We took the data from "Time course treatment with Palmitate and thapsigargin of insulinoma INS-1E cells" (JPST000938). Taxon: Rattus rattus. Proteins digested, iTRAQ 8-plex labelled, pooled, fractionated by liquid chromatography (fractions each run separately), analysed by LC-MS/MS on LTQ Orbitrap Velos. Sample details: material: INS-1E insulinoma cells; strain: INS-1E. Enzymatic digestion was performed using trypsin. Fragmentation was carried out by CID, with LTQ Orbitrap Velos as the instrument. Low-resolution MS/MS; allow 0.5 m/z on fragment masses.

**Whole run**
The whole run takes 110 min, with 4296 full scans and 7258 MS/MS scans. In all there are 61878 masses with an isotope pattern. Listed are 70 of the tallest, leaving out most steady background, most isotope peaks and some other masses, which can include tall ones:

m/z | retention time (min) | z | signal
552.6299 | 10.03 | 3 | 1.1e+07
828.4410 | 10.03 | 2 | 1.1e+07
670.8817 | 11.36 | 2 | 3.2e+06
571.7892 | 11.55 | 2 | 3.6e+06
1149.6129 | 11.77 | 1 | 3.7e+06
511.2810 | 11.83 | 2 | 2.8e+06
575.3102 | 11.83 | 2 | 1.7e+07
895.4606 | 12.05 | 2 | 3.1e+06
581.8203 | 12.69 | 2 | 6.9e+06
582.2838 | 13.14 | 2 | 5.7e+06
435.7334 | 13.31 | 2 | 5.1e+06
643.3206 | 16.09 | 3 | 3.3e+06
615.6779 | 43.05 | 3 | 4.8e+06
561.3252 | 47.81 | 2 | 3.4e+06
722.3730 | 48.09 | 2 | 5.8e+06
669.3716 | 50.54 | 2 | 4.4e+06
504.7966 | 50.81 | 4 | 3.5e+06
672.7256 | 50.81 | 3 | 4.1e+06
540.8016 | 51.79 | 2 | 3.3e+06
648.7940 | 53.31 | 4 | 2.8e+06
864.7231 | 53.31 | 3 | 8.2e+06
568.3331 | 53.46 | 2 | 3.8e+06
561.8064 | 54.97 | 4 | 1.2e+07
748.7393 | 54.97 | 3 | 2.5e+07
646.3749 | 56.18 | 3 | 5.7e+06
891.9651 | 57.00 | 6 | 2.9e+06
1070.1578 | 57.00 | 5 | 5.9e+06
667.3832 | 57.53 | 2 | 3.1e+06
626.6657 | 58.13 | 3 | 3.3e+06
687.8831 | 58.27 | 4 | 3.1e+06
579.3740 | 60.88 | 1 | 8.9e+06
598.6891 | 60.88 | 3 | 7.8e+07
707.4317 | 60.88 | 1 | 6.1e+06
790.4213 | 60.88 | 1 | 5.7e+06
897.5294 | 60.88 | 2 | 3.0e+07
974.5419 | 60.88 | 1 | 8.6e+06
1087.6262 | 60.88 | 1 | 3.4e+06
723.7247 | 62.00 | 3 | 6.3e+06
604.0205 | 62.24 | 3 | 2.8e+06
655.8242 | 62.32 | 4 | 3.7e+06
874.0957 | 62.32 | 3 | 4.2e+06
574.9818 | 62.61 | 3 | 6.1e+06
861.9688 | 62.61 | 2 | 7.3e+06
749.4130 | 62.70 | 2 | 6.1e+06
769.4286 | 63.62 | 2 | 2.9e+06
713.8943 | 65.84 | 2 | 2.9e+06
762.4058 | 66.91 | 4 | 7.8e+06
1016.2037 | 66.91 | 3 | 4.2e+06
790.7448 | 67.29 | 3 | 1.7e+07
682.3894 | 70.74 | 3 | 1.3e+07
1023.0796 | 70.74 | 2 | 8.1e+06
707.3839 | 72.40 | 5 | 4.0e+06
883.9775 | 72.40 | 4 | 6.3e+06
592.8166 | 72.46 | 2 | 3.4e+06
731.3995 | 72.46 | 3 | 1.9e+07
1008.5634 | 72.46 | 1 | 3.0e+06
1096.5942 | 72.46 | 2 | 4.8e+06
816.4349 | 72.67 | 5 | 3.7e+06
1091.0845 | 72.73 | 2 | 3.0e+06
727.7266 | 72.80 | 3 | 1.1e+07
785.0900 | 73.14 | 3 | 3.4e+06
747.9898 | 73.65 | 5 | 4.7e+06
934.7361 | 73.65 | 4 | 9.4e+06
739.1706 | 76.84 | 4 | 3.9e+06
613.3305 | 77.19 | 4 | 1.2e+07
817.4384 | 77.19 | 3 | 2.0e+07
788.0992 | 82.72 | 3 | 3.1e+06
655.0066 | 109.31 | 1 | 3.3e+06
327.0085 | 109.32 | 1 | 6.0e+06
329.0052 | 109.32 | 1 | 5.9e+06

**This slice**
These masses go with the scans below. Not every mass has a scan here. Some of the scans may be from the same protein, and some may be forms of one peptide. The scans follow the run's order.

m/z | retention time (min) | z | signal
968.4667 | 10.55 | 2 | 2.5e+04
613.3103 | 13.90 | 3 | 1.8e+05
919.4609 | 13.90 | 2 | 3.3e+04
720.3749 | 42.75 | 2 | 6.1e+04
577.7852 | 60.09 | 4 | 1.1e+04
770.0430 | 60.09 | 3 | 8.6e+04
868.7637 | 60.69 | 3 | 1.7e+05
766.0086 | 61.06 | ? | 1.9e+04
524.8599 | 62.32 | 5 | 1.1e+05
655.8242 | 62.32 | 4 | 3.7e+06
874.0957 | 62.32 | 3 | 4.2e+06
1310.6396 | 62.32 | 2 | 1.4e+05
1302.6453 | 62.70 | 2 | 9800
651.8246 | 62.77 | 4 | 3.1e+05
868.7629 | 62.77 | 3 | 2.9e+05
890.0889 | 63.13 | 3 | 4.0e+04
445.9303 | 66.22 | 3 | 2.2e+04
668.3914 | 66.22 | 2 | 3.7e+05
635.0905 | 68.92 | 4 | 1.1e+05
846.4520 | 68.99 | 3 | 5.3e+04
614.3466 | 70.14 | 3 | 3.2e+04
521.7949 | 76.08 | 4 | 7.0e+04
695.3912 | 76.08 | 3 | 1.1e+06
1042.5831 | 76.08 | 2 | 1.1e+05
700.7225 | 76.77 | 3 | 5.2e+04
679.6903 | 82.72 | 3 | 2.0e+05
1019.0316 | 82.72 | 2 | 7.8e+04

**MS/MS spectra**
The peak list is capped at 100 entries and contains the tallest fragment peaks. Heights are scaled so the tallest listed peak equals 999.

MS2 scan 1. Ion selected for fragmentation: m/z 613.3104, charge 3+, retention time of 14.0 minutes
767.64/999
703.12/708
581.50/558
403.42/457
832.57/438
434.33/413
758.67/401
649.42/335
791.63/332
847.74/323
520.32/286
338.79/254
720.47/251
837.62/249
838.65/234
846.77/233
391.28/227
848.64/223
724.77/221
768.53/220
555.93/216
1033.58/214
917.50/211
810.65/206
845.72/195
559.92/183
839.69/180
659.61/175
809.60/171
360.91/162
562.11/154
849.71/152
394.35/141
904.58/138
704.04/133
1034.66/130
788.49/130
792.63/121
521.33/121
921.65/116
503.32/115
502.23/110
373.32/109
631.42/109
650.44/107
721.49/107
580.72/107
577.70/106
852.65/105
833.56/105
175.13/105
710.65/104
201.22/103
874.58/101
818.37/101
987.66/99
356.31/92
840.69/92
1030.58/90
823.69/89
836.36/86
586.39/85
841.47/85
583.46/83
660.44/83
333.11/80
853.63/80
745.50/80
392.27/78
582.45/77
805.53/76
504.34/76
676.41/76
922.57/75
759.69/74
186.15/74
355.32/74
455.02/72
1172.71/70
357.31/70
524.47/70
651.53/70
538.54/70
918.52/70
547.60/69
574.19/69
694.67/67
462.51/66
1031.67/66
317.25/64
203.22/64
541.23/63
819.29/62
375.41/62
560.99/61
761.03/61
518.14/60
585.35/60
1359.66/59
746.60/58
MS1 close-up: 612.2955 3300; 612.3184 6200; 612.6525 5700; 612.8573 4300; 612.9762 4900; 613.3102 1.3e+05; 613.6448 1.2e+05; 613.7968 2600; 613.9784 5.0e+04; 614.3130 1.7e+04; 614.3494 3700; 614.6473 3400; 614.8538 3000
Ions assigned: 175.13 = y1, 338.79 = y5^2, 391.28 = y3, 392.27 = y3+i, 403.42 = y6^2, 434.33 = b1, 503.32 = b2-H2O or y4-NH3, 520.32 = y4, 524.47 = y8^2, 559.92 = y9^2, 631.42 = b3-H2O, 649.42 = b3, 650.44 = b3+i, 659.61 = y11^2, 676.41 = y5, 703.12 = y12^2, 720.47 = b4, 721.49 = b4+i, 724.77 = b10^2, 767.64 = b11^2, 791.63 = b5, 792.63 = b5+i, 805.53 = y6, 823.69 = b12-H2O^2, 832.57 = b12^2, 904.58 = b6, 917.50 = y7-NH3, 918.52 = y7-NH3+i, 1030.58 = y8-NH3, 1031.67 = y8-NH3+i, 1033.58 = b7, 1034.66 = b7+i, 1172.71 = y10-NH3
Putative peptide: [+304.2054]-ESQAALEERESER
Confidence in the match: confident, 99%
From: Protein O-GlcNAcase (Oga, Q8VIJ5, Rattus norvegicus)

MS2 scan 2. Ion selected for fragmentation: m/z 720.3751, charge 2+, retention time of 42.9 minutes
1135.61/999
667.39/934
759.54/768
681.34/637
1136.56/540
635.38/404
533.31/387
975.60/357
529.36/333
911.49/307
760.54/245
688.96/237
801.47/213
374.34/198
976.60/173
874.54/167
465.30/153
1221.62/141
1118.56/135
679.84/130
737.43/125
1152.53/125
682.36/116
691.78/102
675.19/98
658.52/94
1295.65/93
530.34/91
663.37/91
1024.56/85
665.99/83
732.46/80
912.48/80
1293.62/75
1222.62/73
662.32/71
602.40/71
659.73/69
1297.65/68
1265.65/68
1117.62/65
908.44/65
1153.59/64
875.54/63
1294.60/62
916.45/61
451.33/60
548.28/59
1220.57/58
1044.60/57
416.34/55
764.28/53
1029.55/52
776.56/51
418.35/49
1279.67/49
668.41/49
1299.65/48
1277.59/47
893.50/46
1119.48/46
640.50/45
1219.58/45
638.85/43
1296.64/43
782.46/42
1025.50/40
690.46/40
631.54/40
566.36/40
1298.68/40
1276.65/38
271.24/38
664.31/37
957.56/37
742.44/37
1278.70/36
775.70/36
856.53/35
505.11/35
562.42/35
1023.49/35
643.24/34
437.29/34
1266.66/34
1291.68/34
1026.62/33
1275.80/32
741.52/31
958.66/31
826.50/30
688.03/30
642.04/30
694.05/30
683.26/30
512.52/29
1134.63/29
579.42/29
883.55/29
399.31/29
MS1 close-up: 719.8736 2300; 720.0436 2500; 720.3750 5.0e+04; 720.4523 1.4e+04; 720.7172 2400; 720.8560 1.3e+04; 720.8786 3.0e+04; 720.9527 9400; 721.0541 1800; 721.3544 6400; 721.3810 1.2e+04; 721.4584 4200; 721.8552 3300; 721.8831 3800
Ions assigned: 271.24 = y2-NH3, 399.31 = y3-NH3, 416.34 = y3, 437.29 = a1, 465.30 = b1, 529.36 = y4, 530.34 = y4+i, 548.28 = b2-H2O, 566.36 = b2, 640.50 = y5-H2O, 658.52 = y5, 663.37 = b3-H2O, 664.31 = b3-H2O+i, 681.34 = b3, 682.36 = b3+i, 741.52 = y6-H2O, 742.44 = y6-NH3, 759.54 = y6, 760.54 = y6+i, 782.46 = b4, 856.53 = y7-H2O, 874.54 = y7, 875.54 = y7+i, 893.50 = b5-H2O, 911.49 = b5, 912.48 = b5+i, 957.56 = y8-H2O, 975.60 = y8, 976.60 = y8+i, 1024.56 = b6, 1025.50 = b6+i, 1134.63 = b7-H2O, 1135.61 = b7-NH3, 1136.56 = b7-NH3+i, 1152.53 = b7, 1153.59 = b7+i, 1265.65 = b8, 1266.66 = b8+i
Putative peptide: [+304.2054]-C[+57.0215]TDTELQLR
Confidence in the match: confident, 99%
From: Phosphatidylinositol 3,4,5-trisphosphate-dependent Rac exchanger 1 protein (Prex1, A0A8I6GLR6, Rattus norvegicus)

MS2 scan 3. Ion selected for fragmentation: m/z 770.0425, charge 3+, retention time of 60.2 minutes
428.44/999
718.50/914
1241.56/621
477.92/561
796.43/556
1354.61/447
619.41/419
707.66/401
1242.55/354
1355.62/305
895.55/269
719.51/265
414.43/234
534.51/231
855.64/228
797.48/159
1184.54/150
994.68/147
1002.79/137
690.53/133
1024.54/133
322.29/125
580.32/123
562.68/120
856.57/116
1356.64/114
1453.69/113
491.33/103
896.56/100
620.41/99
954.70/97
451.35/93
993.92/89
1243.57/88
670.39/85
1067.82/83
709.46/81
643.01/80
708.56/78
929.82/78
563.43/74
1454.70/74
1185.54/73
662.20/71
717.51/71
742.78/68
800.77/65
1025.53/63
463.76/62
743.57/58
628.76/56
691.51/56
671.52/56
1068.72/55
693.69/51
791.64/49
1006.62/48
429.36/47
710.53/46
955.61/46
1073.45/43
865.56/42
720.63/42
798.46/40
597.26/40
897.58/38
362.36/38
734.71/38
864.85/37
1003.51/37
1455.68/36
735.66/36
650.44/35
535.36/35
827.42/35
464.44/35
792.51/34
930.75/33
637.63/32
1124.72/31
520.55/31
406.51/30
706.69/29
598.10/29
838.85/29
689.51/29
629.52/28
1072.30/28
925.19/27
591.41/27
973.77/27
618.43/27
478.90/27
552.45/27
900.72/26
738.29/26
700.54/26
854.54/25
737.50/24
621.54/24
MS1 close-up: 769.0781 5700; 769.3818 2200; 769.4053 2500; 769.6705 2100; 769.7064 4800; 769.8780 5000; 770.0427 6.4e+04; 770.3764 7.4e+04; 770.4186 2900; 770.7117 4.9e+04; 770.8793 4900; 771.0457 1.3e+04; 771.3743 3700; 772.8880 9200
Ions assigned: 322.29 = y2, 362.36 = b1, 428.44 = b5^2, 451.35 = y3, 477.92 = b6^2, 491.33 = b2, 534.51 = b7^2, 580.32 = y4, 591.41 = a3, 619.41 = b3, 620.41 = b3+i, 643.01 = b9^2, 690.53 = a4, 700.54 = b4-H2O, 707.66 = b10^2, 709.46 = y5, 710.53 = y5+i, 718.50 = b4, 719.51 = b4+i, 796.43 = y6, 797.48 = y6+i, 855.64 = b5, 856.57 = b5+i, 895.55 = y7, 896.56 = y7+i, 954.70 = b6, 955.61 = b6+i, 993.92 = b15^2, 1024.54 = y8, 1025.53 = y8+i, 1067.82 = b16^2 or b7, 1124.72 = b8, 1184.54 = y9, 1185.54 = y9+i, 1241.56 = y10, 1242.55 = y10+i, 1354.61 = y11, 1355.62 = y11+i, 1453.69 = y12, 1454.70 = y12+i
Putative peptide: [+304.2054]-GEQVHVLGC[+57.0215]EVSEEEFR
Confidence in the match: confident, 99%
From: Elongator complex protein 5 (Elp5, Q6IUP3, Rattus norvegicus)

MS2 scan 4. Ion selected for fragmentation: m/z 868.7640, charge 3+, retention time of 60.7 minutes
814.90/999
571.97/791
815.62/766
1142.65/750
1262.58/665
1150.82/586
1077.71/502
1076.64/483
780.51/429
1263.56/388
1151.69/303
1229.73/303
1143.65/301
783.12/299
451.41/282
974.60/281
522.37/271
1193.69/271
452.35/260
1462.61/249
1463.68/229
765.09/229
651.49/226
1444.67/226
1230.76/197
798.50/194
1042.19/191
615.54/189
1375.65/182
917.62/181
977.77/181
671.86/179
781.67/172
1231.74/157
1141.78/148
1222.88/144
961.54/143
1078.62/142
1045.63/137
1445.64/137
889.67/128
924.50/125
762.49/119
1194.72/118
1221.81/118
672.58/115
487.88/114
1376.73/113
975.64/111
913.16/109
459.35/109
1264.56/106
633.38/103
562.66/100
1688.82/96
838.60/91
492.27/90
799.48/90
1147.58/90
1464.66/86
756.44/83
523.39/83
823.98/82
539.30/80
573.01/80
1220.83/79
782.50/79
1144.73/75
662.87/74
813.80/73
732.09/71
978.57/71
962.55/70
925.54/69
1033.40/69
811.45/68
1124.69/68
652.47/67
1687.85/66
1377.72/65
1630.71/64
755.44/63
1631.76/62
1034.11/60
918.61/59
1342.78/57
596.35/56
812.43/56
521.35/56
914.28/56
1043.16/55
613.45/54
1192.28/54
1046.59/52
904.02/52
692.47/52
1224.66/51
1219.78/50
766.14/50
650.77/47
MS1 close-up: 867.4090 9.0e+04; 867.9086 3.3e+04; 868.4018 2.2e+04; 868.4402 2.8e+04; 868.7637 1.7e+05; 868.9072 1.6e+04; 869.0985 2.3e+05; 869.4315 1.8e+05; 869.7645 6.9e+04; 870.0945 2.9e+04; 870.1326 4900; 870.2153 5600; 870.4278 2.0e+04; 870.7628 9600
Ions assigned: 451.41 = y1, 459.35 = y5^2, 487.88 = y6^2, 521.35 = b2-H2O, 522.37 = y2, 523.39 = y2+i, 539.30 = b2, 571.97 = y8^2, 596.35 = b3, 615.54 = y9^2, 651.49 = y3, 652.47 = y3+i, 671.86 = y10^2, 732.09 = b10^2, 762.49 = y4-H2O, 765.09 = y12^2, 780.51 = y4, 781.67 = y4+i, 798.50 = b4, 799.48 = b4+i, 913.16 = b14^2, 917.62 = y5, 918.61 = y5+i, 961.54 = b5, 962.55 = b5+i, 974.60 = y6, 975.64 = y6+i, 977.77 = b15^2, 1042.19 = b16^2, 1045.63 = y7, 1046.59 = y7+i, 1076.64 = b6, 1077.71 = b17^2, 1124.69 = y8-H2O, 1142.65 = y8, 1143.65 = y8+i, 1147.58 = b7, 1229.73 = y9, 1230.76 = y9+i, 1262.58 = b8, 1263.56 = b8+i, 1342.78 = y10, 1375.65 = b9, 1376.73 = b9+i, 1462.61 = b10, 1463.68 = b10+i, 1630.71 = b12, 1631.76 = b12+i, 1687.85 = b13
Putative peptide: [+304.2054]-FSGW[+15.9949]YDADLSPAGHEEAK[+304.2054]
Confidence in the match: leaning, 75%
From: Phosphoglycerate mutase 1 (Pgam1, P25113, Rattus norvegicus), if the peptide is right

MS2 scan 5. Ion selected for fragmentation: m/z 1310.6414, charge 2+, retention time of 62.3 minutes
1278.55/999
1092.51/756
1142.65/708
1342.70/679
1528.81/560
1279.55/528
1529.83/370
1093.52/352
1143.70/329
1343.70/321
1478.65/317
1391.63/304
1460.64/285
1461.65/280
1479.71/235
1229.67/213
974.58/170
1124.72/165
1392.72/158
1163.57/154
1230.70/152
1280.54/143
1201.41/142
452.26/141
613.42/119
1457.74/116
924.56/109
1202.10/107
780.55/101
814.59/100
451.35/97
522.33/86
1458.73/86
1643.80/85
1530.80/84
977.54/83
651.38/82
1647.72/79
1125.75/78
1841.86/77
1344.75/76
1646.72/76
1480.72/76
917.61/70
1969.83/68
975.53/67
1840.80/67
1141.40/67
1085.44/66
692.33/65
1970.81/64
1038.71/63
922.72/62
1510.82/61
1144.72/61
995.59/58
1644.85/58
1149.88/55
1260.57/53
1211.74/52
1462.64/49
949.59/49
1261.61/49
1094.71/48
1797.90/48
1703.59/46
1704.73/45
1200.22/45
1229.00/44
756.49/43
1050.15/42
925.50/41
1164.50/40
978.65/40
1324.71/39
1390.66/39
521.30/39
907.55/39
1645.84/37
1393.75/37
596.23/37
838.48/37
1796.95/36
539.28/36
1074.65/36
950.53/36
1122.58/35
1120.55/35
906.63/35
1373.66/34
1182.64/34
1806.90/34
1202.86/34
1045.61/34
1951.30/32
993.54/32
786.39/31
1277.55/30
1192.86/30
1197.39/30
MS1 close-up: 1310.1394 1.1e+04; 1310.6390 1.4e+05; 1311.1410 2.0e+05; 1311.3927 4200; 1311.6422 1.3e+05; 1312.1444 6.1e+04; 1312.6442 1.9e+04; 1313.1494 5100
Ions assigned: 451.35 = y1, 452.26 = b1, 521.30 = b2-H2O, 522.33 = y2, 539.28 = b2, 596.23 = b3, 651.38 = y3, 780.55 = y4, 786.39 = a4, 814.59 = b4, 917.61 = y5, 949.59 = a5, 974.58 = y6, 975.53 = y6+i, 977.54 = b5, 978.65 = b5+i, 1045.61 = y7, 1092.51 = b6, 1093.52 = b6+i, 1142.65 = y8, 1143.70 = y8+i, 1163.57 = b7, 1164.50 = b7+i, 1211.74 = y9-H2O, 1229.67 = y9, 1230.70 = y9+i, 1260.57 = b8-H2O, 1261.61 = b8-H2O+i, 1278.55 = b8, 1279.55 = b8+i, 1324.71 = y10-H2O, 1342.70 = y10, 1343.70 = y10+i, 1373.66 = b9-H2O, 1391.63 = b9, 1392.72 = b9+i, 1457.74 = y11, 1458.73 = y11+i, 1460.64 = b10-H2O, 1461.65 = b10-H2O+i, 1478.65 = b10, 1479.71 = b10+i, 1510.82 = y12-H2O, 1528.81 = y12, 1529.83 = y12+i, 1643.80 = y13, 1644.85 = y13+i, 1646.72 = b12, 1647.72 = b12+i, 1806.90 = y14, 1840.80 = b14, 1841.86 = b14+i, 1969.83 = b15, 1970.81 = b15+i
Putative peptide: [+304.2054]-FSGW[+31.9898]YDADLSPAGHEEAK[+304.2054]
Confidence in the match: fairly confident, 90%
From: Phosphoglycerate mutase 1 (Pgam1, P25113, Rattus norvegicus)

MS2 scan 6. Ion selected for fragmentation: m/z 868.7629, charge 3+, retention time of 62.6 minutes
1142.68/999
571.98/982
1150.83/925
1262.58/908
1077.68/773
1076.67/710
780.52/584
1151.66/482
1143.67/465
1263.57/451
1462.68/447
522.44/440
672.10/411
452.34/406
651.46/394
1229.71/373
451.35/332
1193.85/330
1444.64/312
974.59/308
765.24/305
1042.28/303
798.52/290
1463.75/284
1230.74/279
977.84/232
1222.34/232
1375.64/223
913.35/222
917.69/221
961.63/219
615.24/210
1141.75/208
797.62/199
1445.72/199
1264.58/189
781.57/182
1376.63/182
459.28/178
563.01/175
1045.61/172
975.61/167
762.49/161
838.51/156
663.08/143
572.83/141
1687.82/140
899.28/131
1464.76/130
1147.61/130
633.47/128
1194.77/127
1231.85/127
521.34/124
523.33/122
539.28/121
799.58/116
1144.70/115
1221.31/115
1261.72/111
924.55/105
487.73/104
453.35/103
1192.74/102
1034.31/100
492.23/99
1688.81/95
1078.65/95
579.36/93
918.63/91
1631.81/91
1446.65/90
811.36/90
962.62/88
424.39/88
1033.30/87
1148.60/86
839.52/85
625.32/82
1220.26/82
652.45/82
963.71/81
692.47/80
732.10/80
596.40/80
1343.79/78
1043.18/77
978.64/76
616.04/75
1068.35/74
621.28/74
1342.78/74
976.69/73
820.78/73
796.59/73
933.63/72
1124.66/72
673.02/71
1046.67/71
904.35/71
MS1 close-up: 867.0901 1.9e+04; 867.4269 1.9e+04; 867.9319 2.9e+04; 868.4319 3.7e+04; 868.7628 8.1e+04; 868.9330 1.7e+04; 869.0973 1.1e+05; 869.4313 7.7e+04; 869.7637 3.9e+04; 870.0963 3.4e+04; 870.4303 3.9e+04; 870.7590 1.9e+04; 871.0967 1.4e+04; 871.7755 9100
Against scan 5, the neutral mass is about 16.00 Da lighter. Shared peaks include scan 5's y3, y4, y5, y6, y7, y8, y9 and y10. Shifted by that mass: that scan's b4 to 798.52, b5 to 961.63, b6 to 1076.67, b7 to 1147.61, b8 to 1262.58.
Ions assigned: 424.39 = a1, 451.35 = y1, 452.34 = b1, 453.35 = b1+i, 459.28 = y5^2, 521.34 = b2-H2O, 522.44 = y2, 523.33 = y2+i, 539.28 = b2, 571.98 = y8^2, 596.40 = b3, 615.24 = y9^2, 633.47 = y3-H2O, 651.46 = y3, 652.45 = y3+i, 663.08 = y10-H2O^2, 672.10 = y10^2, 732.10 = b10^2, 762.49 = y4-H2O, 765.24 = y12^2, 780.52 = y4, 781.57 = y4+i, 798.52 = b4, 799.58 = b4+i, 917.69 = y5, 918.63 = y5+i, 933.63 = a5, 961.63 = b5, 962.62 = b5+i, 974.59 = y6, 975.61 = y6+i, 977.84 = b15^2, 1042.28 = b16^2, 1045.61 = y7, 1046.67 = y7+i, 1076.67 = b6, 1077.68 = b17^2, 1124.66 = y8-H2O, 1142.68 = y8, 1143.67 = y8+i, 1147.61 = b7, 1148.60 = b7+i, 1229.71 = y9, 1230.74 = y9+i, 1262.58 = b8, 1263.57 = b8+i, 1342.78 = y10, 1375.64 = b9, 1376.63 = b9+i, 1462.68 = b10, 1463.75 = b10+i, 1687.82 = b13, 1688.81 = b13+i
Putative peptide: [+304.2054]-FSGW[+15.9949]YDADLSPAGHEEAK[+304.2054]
Confidence in the match: fairly confident, 90%
From: Phosphoglycerate mutase 1 (Pgam1, P25113, Rattus norvegicus)

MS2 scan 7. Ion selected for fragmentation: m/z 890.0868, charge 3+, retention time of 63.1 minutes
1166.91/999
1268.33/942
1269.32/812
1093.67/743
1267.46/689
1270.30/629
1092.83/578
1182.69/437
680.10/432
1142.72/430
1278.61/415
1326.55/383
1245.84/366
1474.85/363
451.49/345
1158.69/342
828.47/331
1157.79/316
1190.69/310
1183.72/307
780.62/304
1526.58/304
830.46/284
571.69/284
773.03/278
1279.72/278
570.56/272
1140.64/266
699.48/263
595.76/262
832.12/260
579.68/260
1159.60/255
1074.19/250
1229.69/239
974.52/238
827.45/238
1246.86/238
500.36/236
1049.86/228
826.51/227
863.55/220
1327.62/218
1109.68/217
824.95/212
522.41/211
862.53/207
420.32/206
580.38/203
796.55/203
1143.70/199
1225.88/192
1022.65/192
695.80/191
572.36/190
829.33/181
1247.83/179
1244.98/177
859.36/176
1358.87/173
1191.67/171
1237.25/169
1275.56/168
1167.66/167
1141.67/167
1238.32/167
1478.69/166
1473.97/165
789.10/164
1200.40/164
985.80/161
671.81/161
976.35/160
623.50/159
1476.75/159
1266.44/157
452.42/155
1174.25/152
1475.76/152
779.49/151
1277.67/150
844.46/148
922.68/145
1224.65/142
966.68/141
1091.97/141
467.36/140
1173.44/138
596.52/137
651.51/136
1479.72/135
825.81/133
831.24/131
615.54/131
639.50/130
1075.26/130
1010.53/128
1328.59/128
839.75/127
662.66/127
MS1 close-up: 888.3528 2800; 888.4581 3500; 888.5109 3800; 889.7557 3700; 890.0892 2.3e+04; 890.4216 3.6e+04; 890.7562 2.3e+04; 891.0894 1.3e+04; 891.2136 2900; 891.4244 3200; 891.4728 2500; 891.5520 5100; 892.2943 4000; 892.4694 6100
Compared with scan 5, the neutral mass is about 47.97 Da heavier. The peaks in common include that scan's y1, y2, y3, y4, y6, y8 and y9. Shifted by that mass: that scan's b4 to 862.53, b6 to 1140.64, b8 to 1326.55, b10 to 1526.58.
Ions assigned: 451.49 = y1, 522.41 = y2, 615.54 = y9^2, 651.51 = y3, 671.81 = y10^2 or b9-H3PO4^2, 780.62 = y4, 827.45 = b13-H3PO4^2, 844.46 = b4-H2O, 862.53 = b4, 974.52 = y6, 1074.19 = b16^2, 1140.64 = b6, 1141.67 = b6+i, 1142.72 = y8, 1143.70 = y8+i, 1229.69 = y9, 1326.55 = b8, 1327.62 = b8+i, 1526.58 = b10
Putative peptide: [+304.2054]-FS[+79.9663]GWYDADLSPAGHEEAK[+304.2054]
Confidence in the match: tentative, 50%
Other candidates: [+304.2054]-FSGWY[+79.9663]DADLSPAGHEEAK[+304.2054] (doubtful, 15%)
These differ only in where the modification sits.
From: Phosphoglycerate mutase 1 (Pgam1, P25113, Rattus norvegicus), if the peptide is right

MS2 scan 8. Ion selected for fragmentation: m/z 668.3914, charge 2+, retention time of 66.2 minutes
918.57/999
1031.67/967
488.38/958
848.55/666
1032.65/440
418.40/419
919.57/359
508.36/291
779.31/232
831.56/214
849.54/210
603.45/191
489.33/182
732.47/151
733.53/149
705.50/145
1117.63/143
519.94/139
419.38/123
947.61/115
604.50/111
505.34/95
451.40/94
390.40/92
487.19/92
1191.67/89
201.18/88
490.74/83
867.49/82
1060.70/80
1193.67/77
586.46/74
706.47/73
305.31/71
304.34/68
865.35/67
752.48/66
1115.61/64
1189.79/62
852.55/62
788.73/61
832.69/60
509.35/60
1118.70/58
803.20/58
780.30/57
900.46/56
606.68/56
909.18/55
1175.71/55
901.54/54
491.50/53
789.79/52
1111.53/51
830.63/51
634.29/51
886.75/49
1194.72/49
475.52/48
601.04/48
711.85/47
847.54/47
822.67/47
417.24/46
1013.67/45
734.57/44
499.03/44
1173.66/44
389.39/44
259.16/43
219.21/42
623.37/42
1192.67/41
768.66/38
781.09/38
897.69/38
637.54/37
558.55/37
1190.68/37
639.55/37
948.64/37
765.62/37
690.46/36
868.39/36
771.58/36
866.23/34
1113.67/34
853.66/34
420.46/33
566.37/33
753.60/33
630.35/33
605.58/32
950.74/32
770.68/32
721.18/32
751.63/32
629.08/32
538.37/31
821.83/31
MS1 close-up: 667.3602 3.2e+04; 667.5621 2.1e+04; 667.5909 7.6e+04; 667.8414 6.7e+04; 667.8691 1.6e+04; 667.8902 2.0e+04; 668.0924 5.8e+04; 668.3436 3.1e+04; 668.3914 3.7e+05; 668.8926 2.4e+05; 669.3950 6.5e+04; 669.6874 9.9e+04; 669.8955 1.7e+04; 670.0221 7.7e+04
Ions assigned: 389.39 = y3, 390.40 = a1, 418.40 = b1, 419.38 = b1+i, 488.38 = y4, 489.33 = y4+i, 505.34 = b2, 603.45 = y5, 604.50 = b3, 605.58 = b3+i, 705.50 = a4, 732.47 = y6, 733.53 = b4, 734.57 = b4+i, 830.63 = b5-H2O, 831.56 = y7, 832.69 = y7+i, 848.55 = b5, 849.54 = b5+i, 918.57 = y8, 919.57 = y8+i, 947.61 = b6, 948.64 = b6+i, 1060.70 = b7
Putative peptide: [+304.2054]-LSVEDVLTR
Confidence in the match: confident, 99%
From: TBC1 domain family member 17 (Tbc1d17, A6JAS9, Rattus norvegicus)

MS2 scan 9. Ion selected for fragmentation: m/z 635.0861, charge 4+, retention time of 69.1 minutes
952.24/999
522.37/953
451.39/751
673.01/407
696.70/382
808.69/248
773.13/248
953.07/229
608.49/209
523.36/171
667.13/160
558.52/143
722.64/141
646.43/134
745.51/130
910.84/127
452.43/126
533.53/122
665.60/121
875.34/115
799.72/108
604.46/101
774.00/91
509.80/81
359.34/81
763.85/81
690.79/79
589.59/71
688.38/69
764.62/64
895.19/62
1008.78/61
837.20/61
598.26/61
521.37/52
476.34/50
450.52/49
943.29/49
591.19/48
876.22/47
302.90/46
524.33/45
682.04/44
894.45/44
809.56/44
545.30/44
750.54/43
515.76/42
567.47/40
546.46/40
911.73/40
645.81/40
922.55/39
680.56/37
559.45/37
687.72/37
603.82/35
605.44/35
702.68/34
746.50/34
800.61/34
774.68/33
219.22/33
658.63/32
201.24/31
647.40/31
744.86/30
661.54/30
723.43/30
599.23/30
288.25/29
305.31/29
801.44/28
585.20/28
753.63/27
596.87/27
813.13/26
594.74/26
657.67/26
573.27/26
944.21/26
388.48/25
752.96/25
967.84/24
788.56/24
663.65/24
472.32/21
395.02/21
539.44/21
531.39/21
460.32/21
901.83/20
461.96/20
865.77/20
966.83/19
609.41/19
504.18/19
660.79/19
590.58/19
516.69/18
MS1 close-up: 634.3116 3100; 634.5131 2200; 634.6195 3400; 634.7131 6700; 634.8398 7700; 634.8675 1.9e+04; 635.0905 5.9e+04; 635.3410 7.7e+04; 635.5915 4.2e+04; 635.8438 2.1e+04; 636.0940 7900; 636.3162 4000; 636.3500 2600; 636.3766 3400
Ions assigned: 451.39 = y1, 452.43 = y1+i, 522.37 = y2, 533.53 = b2, 604.46 = a3, 608.49 = b8^2, 665.60 = b9^2, 722.64 = b10^2, 750.54 = y4, 773.13 = b11^2, 799.72 = b12-H2O^2, 808.69 = b12^2, 922.55 = y6, 952.24 = b15^2
Putative peptide: [+304.2054]-VEVFEHAVNNTAGDDLAK[+304.2054]
Confidence in the match: fairly confident, 90%
From: Serine/threonine-protein kinase mTOR (Mtor, P42346, Rattus norvegicus)

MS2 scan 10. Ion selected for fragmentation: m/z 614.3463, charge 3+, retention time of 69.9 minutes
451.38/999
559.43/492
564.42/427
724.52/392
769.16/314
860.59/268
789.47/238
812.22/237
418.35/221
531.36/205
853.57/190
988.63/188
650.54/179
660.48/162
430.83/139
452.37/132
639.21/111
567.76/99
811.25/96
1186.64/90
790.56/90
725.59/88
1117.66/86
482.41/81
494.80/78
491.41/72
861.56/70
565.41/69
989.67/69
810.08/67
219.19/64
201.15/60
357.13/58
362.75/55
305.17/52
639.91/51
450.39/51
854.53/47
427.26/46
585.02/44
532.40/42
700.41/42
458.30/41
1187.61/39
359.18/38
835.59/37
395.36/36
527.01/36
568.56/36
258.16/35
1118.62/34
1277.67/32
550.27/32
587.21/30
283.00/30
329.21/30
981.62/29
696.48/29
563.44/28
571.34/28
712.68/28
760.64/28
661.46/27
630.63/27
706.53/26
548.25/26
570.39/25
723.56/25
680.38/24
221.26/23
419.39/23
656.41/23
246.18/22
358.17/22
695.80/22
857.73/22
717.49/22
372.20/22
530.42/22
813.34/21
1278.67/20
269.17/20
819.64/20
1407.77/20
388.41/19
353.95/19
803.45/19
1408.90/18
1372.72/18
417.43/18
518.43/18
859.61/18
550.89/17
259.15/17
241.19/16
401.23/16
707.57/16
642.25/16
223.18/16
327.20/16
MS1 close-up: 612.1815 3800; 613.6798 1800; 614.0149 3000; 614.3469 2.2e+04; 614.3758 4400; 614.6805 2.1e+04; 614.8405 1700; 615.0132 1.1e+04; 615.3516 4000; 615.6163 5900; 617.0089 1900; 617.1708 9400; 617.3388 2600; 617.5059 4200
Ions assigned: 362.75 = y3^2, 418.35 = b1, 419.39 = b1+i, 427.26 = y4^2, 430.83 = b5^2, 451.38 = y1, 452.37 = y1+i, 482.41 = y5-H2O^2, 491.41 = y5^2, 494.80 = b6^2, 527.01 = y6^2, 531.36 = b2, 532.40 = b2+i, 559.43 = b7^2, 564.42 = y2, 565.41 = y2+i, 639.21 = b8^2, 660.48 = b3, 661.46 = b3+i, 724.52 = y3, 725.59 = y3+i, 789.47 = b4, 790.56 = b4+i, 835.59 = y4-H2O, 853.57 = y4, 854.53 = y4+i, 860.59 = b5, 861.56 = b5+i, 981.62 = y5, 988.63 = b6, 989.67 = b6+i, 1117.66 = b7, 1118.62 = b7+i, 1277.67 = b8, 1278.67 = b8+i
Putative peptide: [+304.2054]-LLEEAQEC[+57.0215]LK[+304.2054]
Confidence in the match: confident, 99%
From: Centromere/kinetochore protein zw10 homolog (Zw10, Q4V8C2, Rattus norvegicus)

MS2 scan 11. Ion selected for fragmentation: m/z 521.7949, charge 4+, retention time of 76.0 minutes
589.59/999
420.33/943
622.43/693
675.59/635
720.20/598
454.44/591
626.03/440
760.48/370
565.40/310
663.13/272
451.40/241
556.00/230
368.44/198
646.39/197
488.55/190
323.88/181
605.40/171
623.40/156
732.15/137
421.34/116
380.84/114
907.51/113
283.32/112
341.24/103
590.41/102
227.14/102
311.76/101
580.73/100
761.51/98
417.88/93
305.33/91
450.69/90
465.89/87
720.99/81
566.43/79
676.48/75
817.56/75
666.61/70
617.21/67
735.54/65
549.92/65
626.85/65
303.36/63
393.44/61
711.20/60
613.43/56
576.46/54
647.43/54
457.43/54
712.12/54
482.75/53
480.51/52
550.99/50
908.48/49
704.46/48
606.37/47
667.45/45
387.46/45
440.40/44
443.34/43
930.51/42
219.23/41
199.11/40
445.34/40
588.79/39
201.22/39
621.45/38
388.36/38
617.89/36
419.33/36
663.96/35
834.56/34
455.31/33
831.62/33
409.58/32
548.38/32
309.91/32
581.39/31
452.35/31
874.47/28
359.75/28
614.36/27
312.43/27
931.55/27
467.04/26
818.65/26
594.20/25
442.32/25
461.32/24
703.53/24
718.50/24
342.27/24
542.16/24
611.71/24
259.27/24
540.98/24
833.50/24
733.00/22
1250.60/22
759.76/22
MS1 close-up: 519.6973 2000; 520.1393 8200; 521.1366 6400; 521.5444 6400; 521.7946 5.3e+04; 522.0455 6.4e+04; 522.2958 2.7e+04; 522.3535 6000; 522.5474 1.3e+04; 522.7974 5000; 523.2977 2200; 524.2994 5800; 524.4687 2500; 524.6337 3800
Ions assigned: 283.32 = y2^2, 311.76 = y3^2, 323.88 = b3^2, 368.44 = y4^2, 380.84 = b4^2, 417.88 = y5^2, 420.33 = b1, 421.34 = b1+i, 451.40 = y1, 452.35 = y1+i, 454.44 = b5^2, 540.98 = y7^2, 548.38 = y2-NH3, 565.40 = y2, 566.43 = y2+i, 589.59 = y8^2, 605.40 = y3-NH3, 606.37 = y3-NH3+i, 622.43 = y3, 623.40 = y3+i, 626.03 = b8^2, 646.39 = b3, 647.43 = b3+i, 663.13 = y9^2, 675.59 = b9^2, 718.50 = y4-NH3, 720.20 = y10^2, 732.15 = b10^2, 735.54 = y4, 760.48 = b4 or b11^2, 834.56 = y5, 907.51 = b5, 908.48 = b5+i, 1250.60 = b8
Putative peptide: [+304.2054]-DPENFPFVVLGNK[+304.2054]
Confidence in the match: confident, 99%
From: Ras-related protein Rab-7a (Rab7a, P09527, Rattus norvegicus)

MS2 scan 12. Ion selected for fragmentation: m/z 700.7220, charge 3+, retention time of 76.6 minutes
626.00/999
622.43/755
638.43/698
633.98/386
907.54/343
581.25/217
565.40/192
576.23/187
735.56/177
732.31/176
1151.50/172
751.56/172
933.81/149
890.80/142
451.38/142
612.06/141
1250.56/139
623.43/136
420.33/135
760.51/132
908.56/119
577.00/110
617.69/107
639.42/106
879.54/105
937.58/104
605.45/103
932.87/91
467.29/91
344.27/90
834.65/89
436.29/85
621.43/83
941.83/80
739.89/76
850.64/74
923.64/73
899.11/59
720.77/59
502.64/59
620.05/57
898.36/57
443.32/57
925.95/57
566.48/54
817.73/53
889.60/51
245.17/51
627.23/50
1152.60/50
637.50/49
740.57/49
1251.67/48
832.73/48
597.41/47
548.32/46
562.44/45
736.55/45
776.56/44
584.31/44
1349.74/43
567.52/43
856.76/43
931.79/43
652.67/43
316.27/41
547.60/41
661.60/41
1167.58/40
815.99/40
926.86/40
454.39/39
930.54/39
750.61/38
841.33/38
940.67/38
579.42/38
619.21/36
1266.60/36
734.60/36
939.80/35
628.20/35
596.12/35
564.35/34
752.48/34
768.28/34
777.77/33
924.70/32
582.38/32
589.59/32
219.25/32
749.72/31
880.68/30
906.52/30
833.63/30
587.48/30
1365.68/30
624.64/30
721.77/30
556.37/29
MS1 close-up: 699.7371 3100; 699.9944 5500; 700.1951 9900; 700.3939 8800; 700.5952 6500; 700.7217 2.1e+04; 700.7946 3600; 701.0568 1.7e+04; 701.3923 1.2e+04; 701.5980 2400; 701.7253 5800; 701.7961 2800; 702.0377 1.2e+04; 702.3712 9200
Ions assigned: 420.33 = b1, 451.38 = y1, 467.29 = y6^2, 565.40 = y2, 566.48 = y2+i, 597.41 = y8^2, 605.45 = y3-NH3, 622.43 = y3, 623.43 = y3+i, 633.98 = b8^2, 735.56 = y4, 736.55 = y4+i, 760.51 = b4, 834.65 = y5, 879.54 = a5, 907.54 = b5, 908.56 = b5+i, 933.81 = y6, 1167.58 = b7, 1365.68 = b9
Putative peptide: [+304.2054]-DPENFP[+15.9949]FVVLGNK[+304.2054]
Confidence in the match: tentative, 45%
From: Ras-related protein Rab-7a (Rab7a, P09527, Rattus norvegicus), if the peptide is right

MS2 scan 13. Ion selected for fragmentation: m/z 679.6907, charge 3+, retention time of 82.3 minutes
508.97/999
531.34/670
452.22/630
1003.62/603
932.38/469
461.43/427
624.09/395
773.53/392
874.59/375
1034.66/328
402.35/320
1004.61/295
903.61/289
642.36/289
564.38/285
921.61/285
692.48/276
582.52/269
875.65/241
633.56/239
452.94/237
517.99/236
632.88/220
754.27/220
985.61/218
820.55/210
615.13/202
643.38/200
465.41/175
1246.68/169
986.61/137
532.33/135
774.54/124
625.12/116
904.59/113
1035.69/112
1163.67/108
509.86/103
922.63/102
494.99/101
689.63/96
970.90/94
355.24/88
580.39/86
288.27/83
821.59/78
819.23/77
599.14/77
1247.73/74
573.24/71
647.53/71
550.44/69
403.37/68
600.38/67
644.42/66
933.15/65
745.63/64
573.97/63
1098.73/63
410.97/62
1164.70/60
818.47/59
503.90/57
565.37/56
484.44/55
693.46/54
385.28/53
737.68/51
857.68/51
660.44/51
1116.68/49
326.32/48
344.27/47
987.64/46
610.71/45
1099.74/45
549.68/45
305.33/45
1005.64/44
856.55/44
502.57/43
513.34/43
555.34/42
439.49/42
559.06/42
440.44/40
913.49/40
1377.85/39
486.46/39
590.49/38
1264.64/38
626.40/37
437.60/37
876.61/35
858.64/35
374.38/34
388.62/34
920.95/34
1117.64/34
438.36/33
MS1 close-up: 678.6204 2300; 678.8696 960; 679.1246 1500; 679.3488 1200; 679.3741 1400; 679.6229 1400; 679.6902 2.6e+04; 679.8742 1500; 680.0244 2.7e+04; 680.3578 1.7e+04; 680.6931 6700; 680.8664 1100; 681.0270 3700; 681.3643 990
Ions assigned: 288.27 = y2, 385.28 = y3-NH3, 402.35 = y3, 403.37 = y3+i, 461.43 = b5^2, 465.41 = b1, 502.57 = y8^2, 513.34 = y4-H2O, 517.99 = b6^2, 531.34 = y4, 532.33 = y4+i, 559.06 = y9^2, 564.38 = b2, 565.37 = b2+i, 582.52 = b7^2, 624.09 = b8-H2O^2, 632.88 = b8^2, 642.36 = y5-H2O, 660.44 = y5, 689.63 = b9^2, 692.48 = b3, 693.46 = b3+i, 737.68 = y12^2, 754.27 = b10^2, 773.53 = y6, 774.54 = y6+i, 818.47 = b11^2, 820.55 = b4, 821.59 = b4+i, 856.55 = y7-H2O, 874.59 = y7, 903.61 = b5-H2O, 921.61 = b5, 922.63 = b5+i, 932.38 = b13^2, 985.61 = y8-H2O, 986.61 = y8-H2O+i, 1003.62 = y8, 1004.61 = y8+i, 1034.66 = b6, 1035.69 = b6+i, 1098.73 = y9-H2O, 1099.74 = y9-H2O+i, 1116.68 = y9, 1117.64 = y9+i, 1163.67 = b7, 1164.70 = b7+i, 1377.85 = b9
Putative peptide: [+304.2054]-C[+57.0215]VQQTIETIEENIR
Confidence in the match: confident, 99%
From: Endoplasmic reticulum aminopeptidase 1 (Erap1, Q9JJ22, Rattus norvegicus)

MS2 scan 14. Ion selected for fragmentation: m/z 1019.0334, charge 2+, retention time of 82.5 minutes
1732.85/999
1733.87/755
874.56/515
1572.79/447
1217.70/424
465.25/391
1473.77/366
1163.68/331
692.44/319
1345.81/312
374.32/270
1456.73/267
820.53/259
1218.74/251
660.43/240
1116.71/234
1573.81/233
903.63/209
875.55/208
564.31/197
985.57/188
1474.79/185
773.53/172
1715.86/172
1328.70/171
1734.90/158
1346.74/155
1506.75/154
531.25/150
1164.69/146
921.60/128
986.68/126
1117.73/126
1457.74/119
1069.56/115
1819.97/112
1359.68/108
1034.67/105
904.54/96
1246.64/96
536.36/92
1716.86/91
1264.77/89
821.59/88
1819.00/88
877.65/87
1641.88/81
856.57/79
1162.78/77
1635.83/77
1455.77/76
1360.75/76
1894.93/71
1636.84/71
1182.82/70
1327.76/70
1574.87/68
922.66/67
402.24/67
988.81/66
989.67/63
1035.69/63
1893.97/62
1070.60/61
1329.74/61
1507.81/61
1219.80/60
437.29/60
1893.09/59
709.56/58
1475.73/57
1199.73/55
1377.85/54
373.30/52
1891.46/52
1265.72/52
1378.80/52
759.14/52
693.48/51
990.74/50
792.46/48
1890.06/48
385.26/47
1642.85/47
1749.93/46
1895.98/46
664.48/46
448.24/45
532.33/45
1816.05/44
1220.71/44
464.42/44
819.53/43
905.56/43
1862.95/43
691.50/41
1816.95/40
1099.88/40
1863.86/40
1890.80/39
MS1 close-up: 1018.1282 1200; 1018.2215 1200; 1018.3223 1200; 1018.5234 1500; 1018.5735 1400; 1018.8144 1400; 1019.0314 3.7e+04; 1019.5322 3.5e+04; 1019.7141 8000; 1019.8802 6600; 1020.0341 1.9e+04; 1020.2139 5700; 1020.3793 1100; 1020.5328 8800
The same neutral mass as scan 13, in a different charge state and at about the same time. Recurring here: scan 13's b7, b9, y3, y4, y5, y6, y7 and y9.
Ions assigned: 385.26 = y3-NH3, 402.24 = y3, 437.29 = a1, 465.25 = b1, 531.25 = y4, 532.33 = y4+i, 536.36 = a2, 564.31 = b2, 660.43 = y5, 664.48 = a3, 692.44 = b3, 693.48 = b3+i, 773.53 = y6, 792.46 = a4, 820.53 = b4, 821.59 = b4+i, 856.57 = y7-H2O, 874.56 = y7, 875.55 = y7+i, 903.63 = b5-H2O, 921.60 = b5, 922.66 = b5+i, 985.57 = y8-H2O, 986.68 = y8-H2O+i, 1034.67 = b6, 1035.69 = b6+i, 1116.71 = y9, 1117.73 = y9+i, 1163.68 = b7, 1164.69 = b7+i, 1199.73 = y10-H2O, 1217.70 = y10, 1218.74 = y10+i, 1246.64 = b8-H2O, 1264.77 = b8, 1265.72 = b8+i, 1327.76 = y11-H2O, 1328.70 = y11-NH3, 1329.74 = y11-NH3+i, 1345.81 = y11, 1346.74 = y11+i, 1377.85 = b9, 1378.80 = b9+i, 1455.77 = y12-H2O, 1456.73 = y12-NH3, 1457.74 = y12-NH3+i, 1473.77 = y12, 1474.79 = y12+i, 1506.75 = b10, 1507.81 = b10+i, 1572.79 = y13, 1573.81 = y13+i, 1635.83 = b11, 1636.84 = b11+i, 1732.85 = b12-NH3, 1733.87 = b12-NH3+i, 1749.93 = b12, 1862.95 = b13, 1863.86 = b13+i
Putative peptide: [+304.2054]-C[+57.0215]VQQTIETIEENIR
Confidence in the match: confident, 99%
From: Endoplasmic reticulum aminopeptidase 1 (Erap1, Q9JJ22, Rattus norvegicus)

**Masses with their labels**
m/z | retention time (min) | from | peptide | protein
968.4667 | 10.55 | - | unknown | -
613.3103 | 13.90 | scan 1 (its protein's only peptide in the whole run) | [+304.2054]-ESQAALEERESER | Oga (rests on one peptide)
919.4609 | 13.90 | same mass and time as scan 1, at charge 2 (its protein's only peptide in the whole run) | [+304.2054]-ESQAALEERESER | Oga (rests on one peptide)
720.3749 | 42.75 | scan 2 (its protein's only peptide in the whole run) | [+304.2054]-C[+57.0215]TDTELQLR | Prex1 (rests on one peptide)
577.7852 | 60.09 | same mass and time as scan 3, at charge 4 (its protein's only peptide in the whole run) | [+304.2054]-GEQVHVLGC[+57.0215]EVSEEEFR | Elp5 (rests on one peptide)
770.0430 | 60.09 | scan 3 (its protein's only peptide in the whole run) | [+304.2054]-GEQVHVLGC[+57.0215]EVSEEEFR | Elp5 (rests on one peptide)
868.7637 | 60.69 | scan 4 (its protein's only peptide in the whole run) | [+304.2054]-FSGW[+15.9949]YDADLSPAGHEEAK[+304.2054] (uncertain) | Pgam1, if the peptide is right (rests on one peptide)
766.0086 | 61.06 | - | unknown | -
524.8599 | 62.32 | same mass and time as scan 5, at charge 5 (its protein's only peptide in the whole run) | [+304.2054]-FSGW[+31.9898]YDADLSPAGHEEAK[+304.2054] | Pgam1 (rests on one peptide)
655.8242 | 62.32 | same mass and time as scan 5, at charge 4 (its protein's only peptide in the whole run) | [+304.2054]-FSGW[+31.9898]YDADLSPAGHEEAK[+304.2054] | Pgam1 (rests on one peptide)
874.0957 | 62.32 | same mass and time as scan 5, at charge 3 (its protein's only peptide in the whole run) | [+304.2054]-FSGW[+31.9898]YDADLSPAGHEEAK[+304.2054] | Pgam1 (rests on one peptide)
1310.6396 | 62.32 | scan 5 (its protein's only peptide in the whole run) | [+304.2054]-FSGW[+31.9898]YDADLSPAGHEEAK[+304.2054] | Pgam1 (rests on one peptide)
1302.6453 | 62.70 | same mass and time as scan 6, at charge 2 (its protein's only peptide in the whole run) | [+304.2054]-FSGW[+15.9949]YDADLSPAGHEEAK[+304.2054] | Pgam1 (rests on one peptide)
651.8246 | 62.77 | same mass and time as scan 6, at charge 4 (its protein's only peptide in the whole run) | [+304.2054]-FSGW[+15.9949]YDADLSPAGHEEAK[+304.2054] | Pgam1 (rests on one peptide)
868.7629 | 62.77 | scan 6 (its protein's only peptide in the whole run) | [+304.2054]-FSGW[+15.9949]YDADLSPAGHEEAK[+304.2054] | Pgam1 (rests on one peptide)
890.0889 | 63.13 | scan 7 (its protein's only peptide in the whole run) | [+304.2054]-FS[+79.9663]GWYDADLSPAGHEEAK[+304.2054] (uncertain) | Pgam1, if the peptide is right (rests on one peptide)
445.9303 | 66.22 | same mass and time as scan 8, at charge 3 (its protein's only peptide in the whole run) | [+304.2054]-LSVEDVLTR | Tbc1d17 (rests on one peptide)
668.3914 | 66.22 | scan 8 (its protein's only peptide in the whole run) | [+304.2054]-LSVEDVLTR | Tbc1d17 (rests on one peptide)
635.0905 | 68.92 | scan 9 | [+304.2054]-VEVFEHAVNNTAGDDLAK[+304.2054] | Mtor
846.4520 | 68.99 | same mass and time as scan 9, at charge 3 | [+304.2054]-VEVFEHAVNNTAGDDLAK[+304.2054] | Mtor
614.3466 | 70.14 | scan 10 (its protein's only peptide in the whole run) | [+304.2054]-LLEEAQEC[+57.0215]LK[+304.2054] | Zw10 (rests on one peptide)
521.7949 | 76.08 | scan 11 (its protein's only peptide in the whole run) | [+304.2054]-DPENFPFVVLGNK[+304.2054] | Rab7a (rests on one peptide)
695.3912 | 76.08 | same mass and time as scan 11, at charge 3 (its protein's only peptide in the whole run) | [+304.2054]-DPENFPFVVLGNK[+304.2054] | Rab7a (rests on one peptide)
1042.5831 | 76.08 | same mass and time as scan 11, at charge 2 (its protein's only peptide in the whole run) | [+304.2054]-DPENFPFVVLGNK[+304.2054] | Rab7a (rests on one peptide)
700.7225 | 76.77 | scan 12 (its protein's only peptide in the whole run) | [+304.2054]-DPENFP[+15.9949]FVVLGNK[+304.2054] (only a guess) | Rab7a, if the peptide is right (rests on one peptide)
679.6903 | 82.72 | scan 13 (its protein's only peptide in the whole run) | [+304.2054]-C[+57.0215]VQQTIETIEENIR | Erap1 (rests on one peptide)
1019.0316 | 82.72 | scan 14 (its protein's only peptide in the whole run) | [+304.2054]-C[+57.0215]VQQTIETIEENIR | Erap1 (rests on one peptide)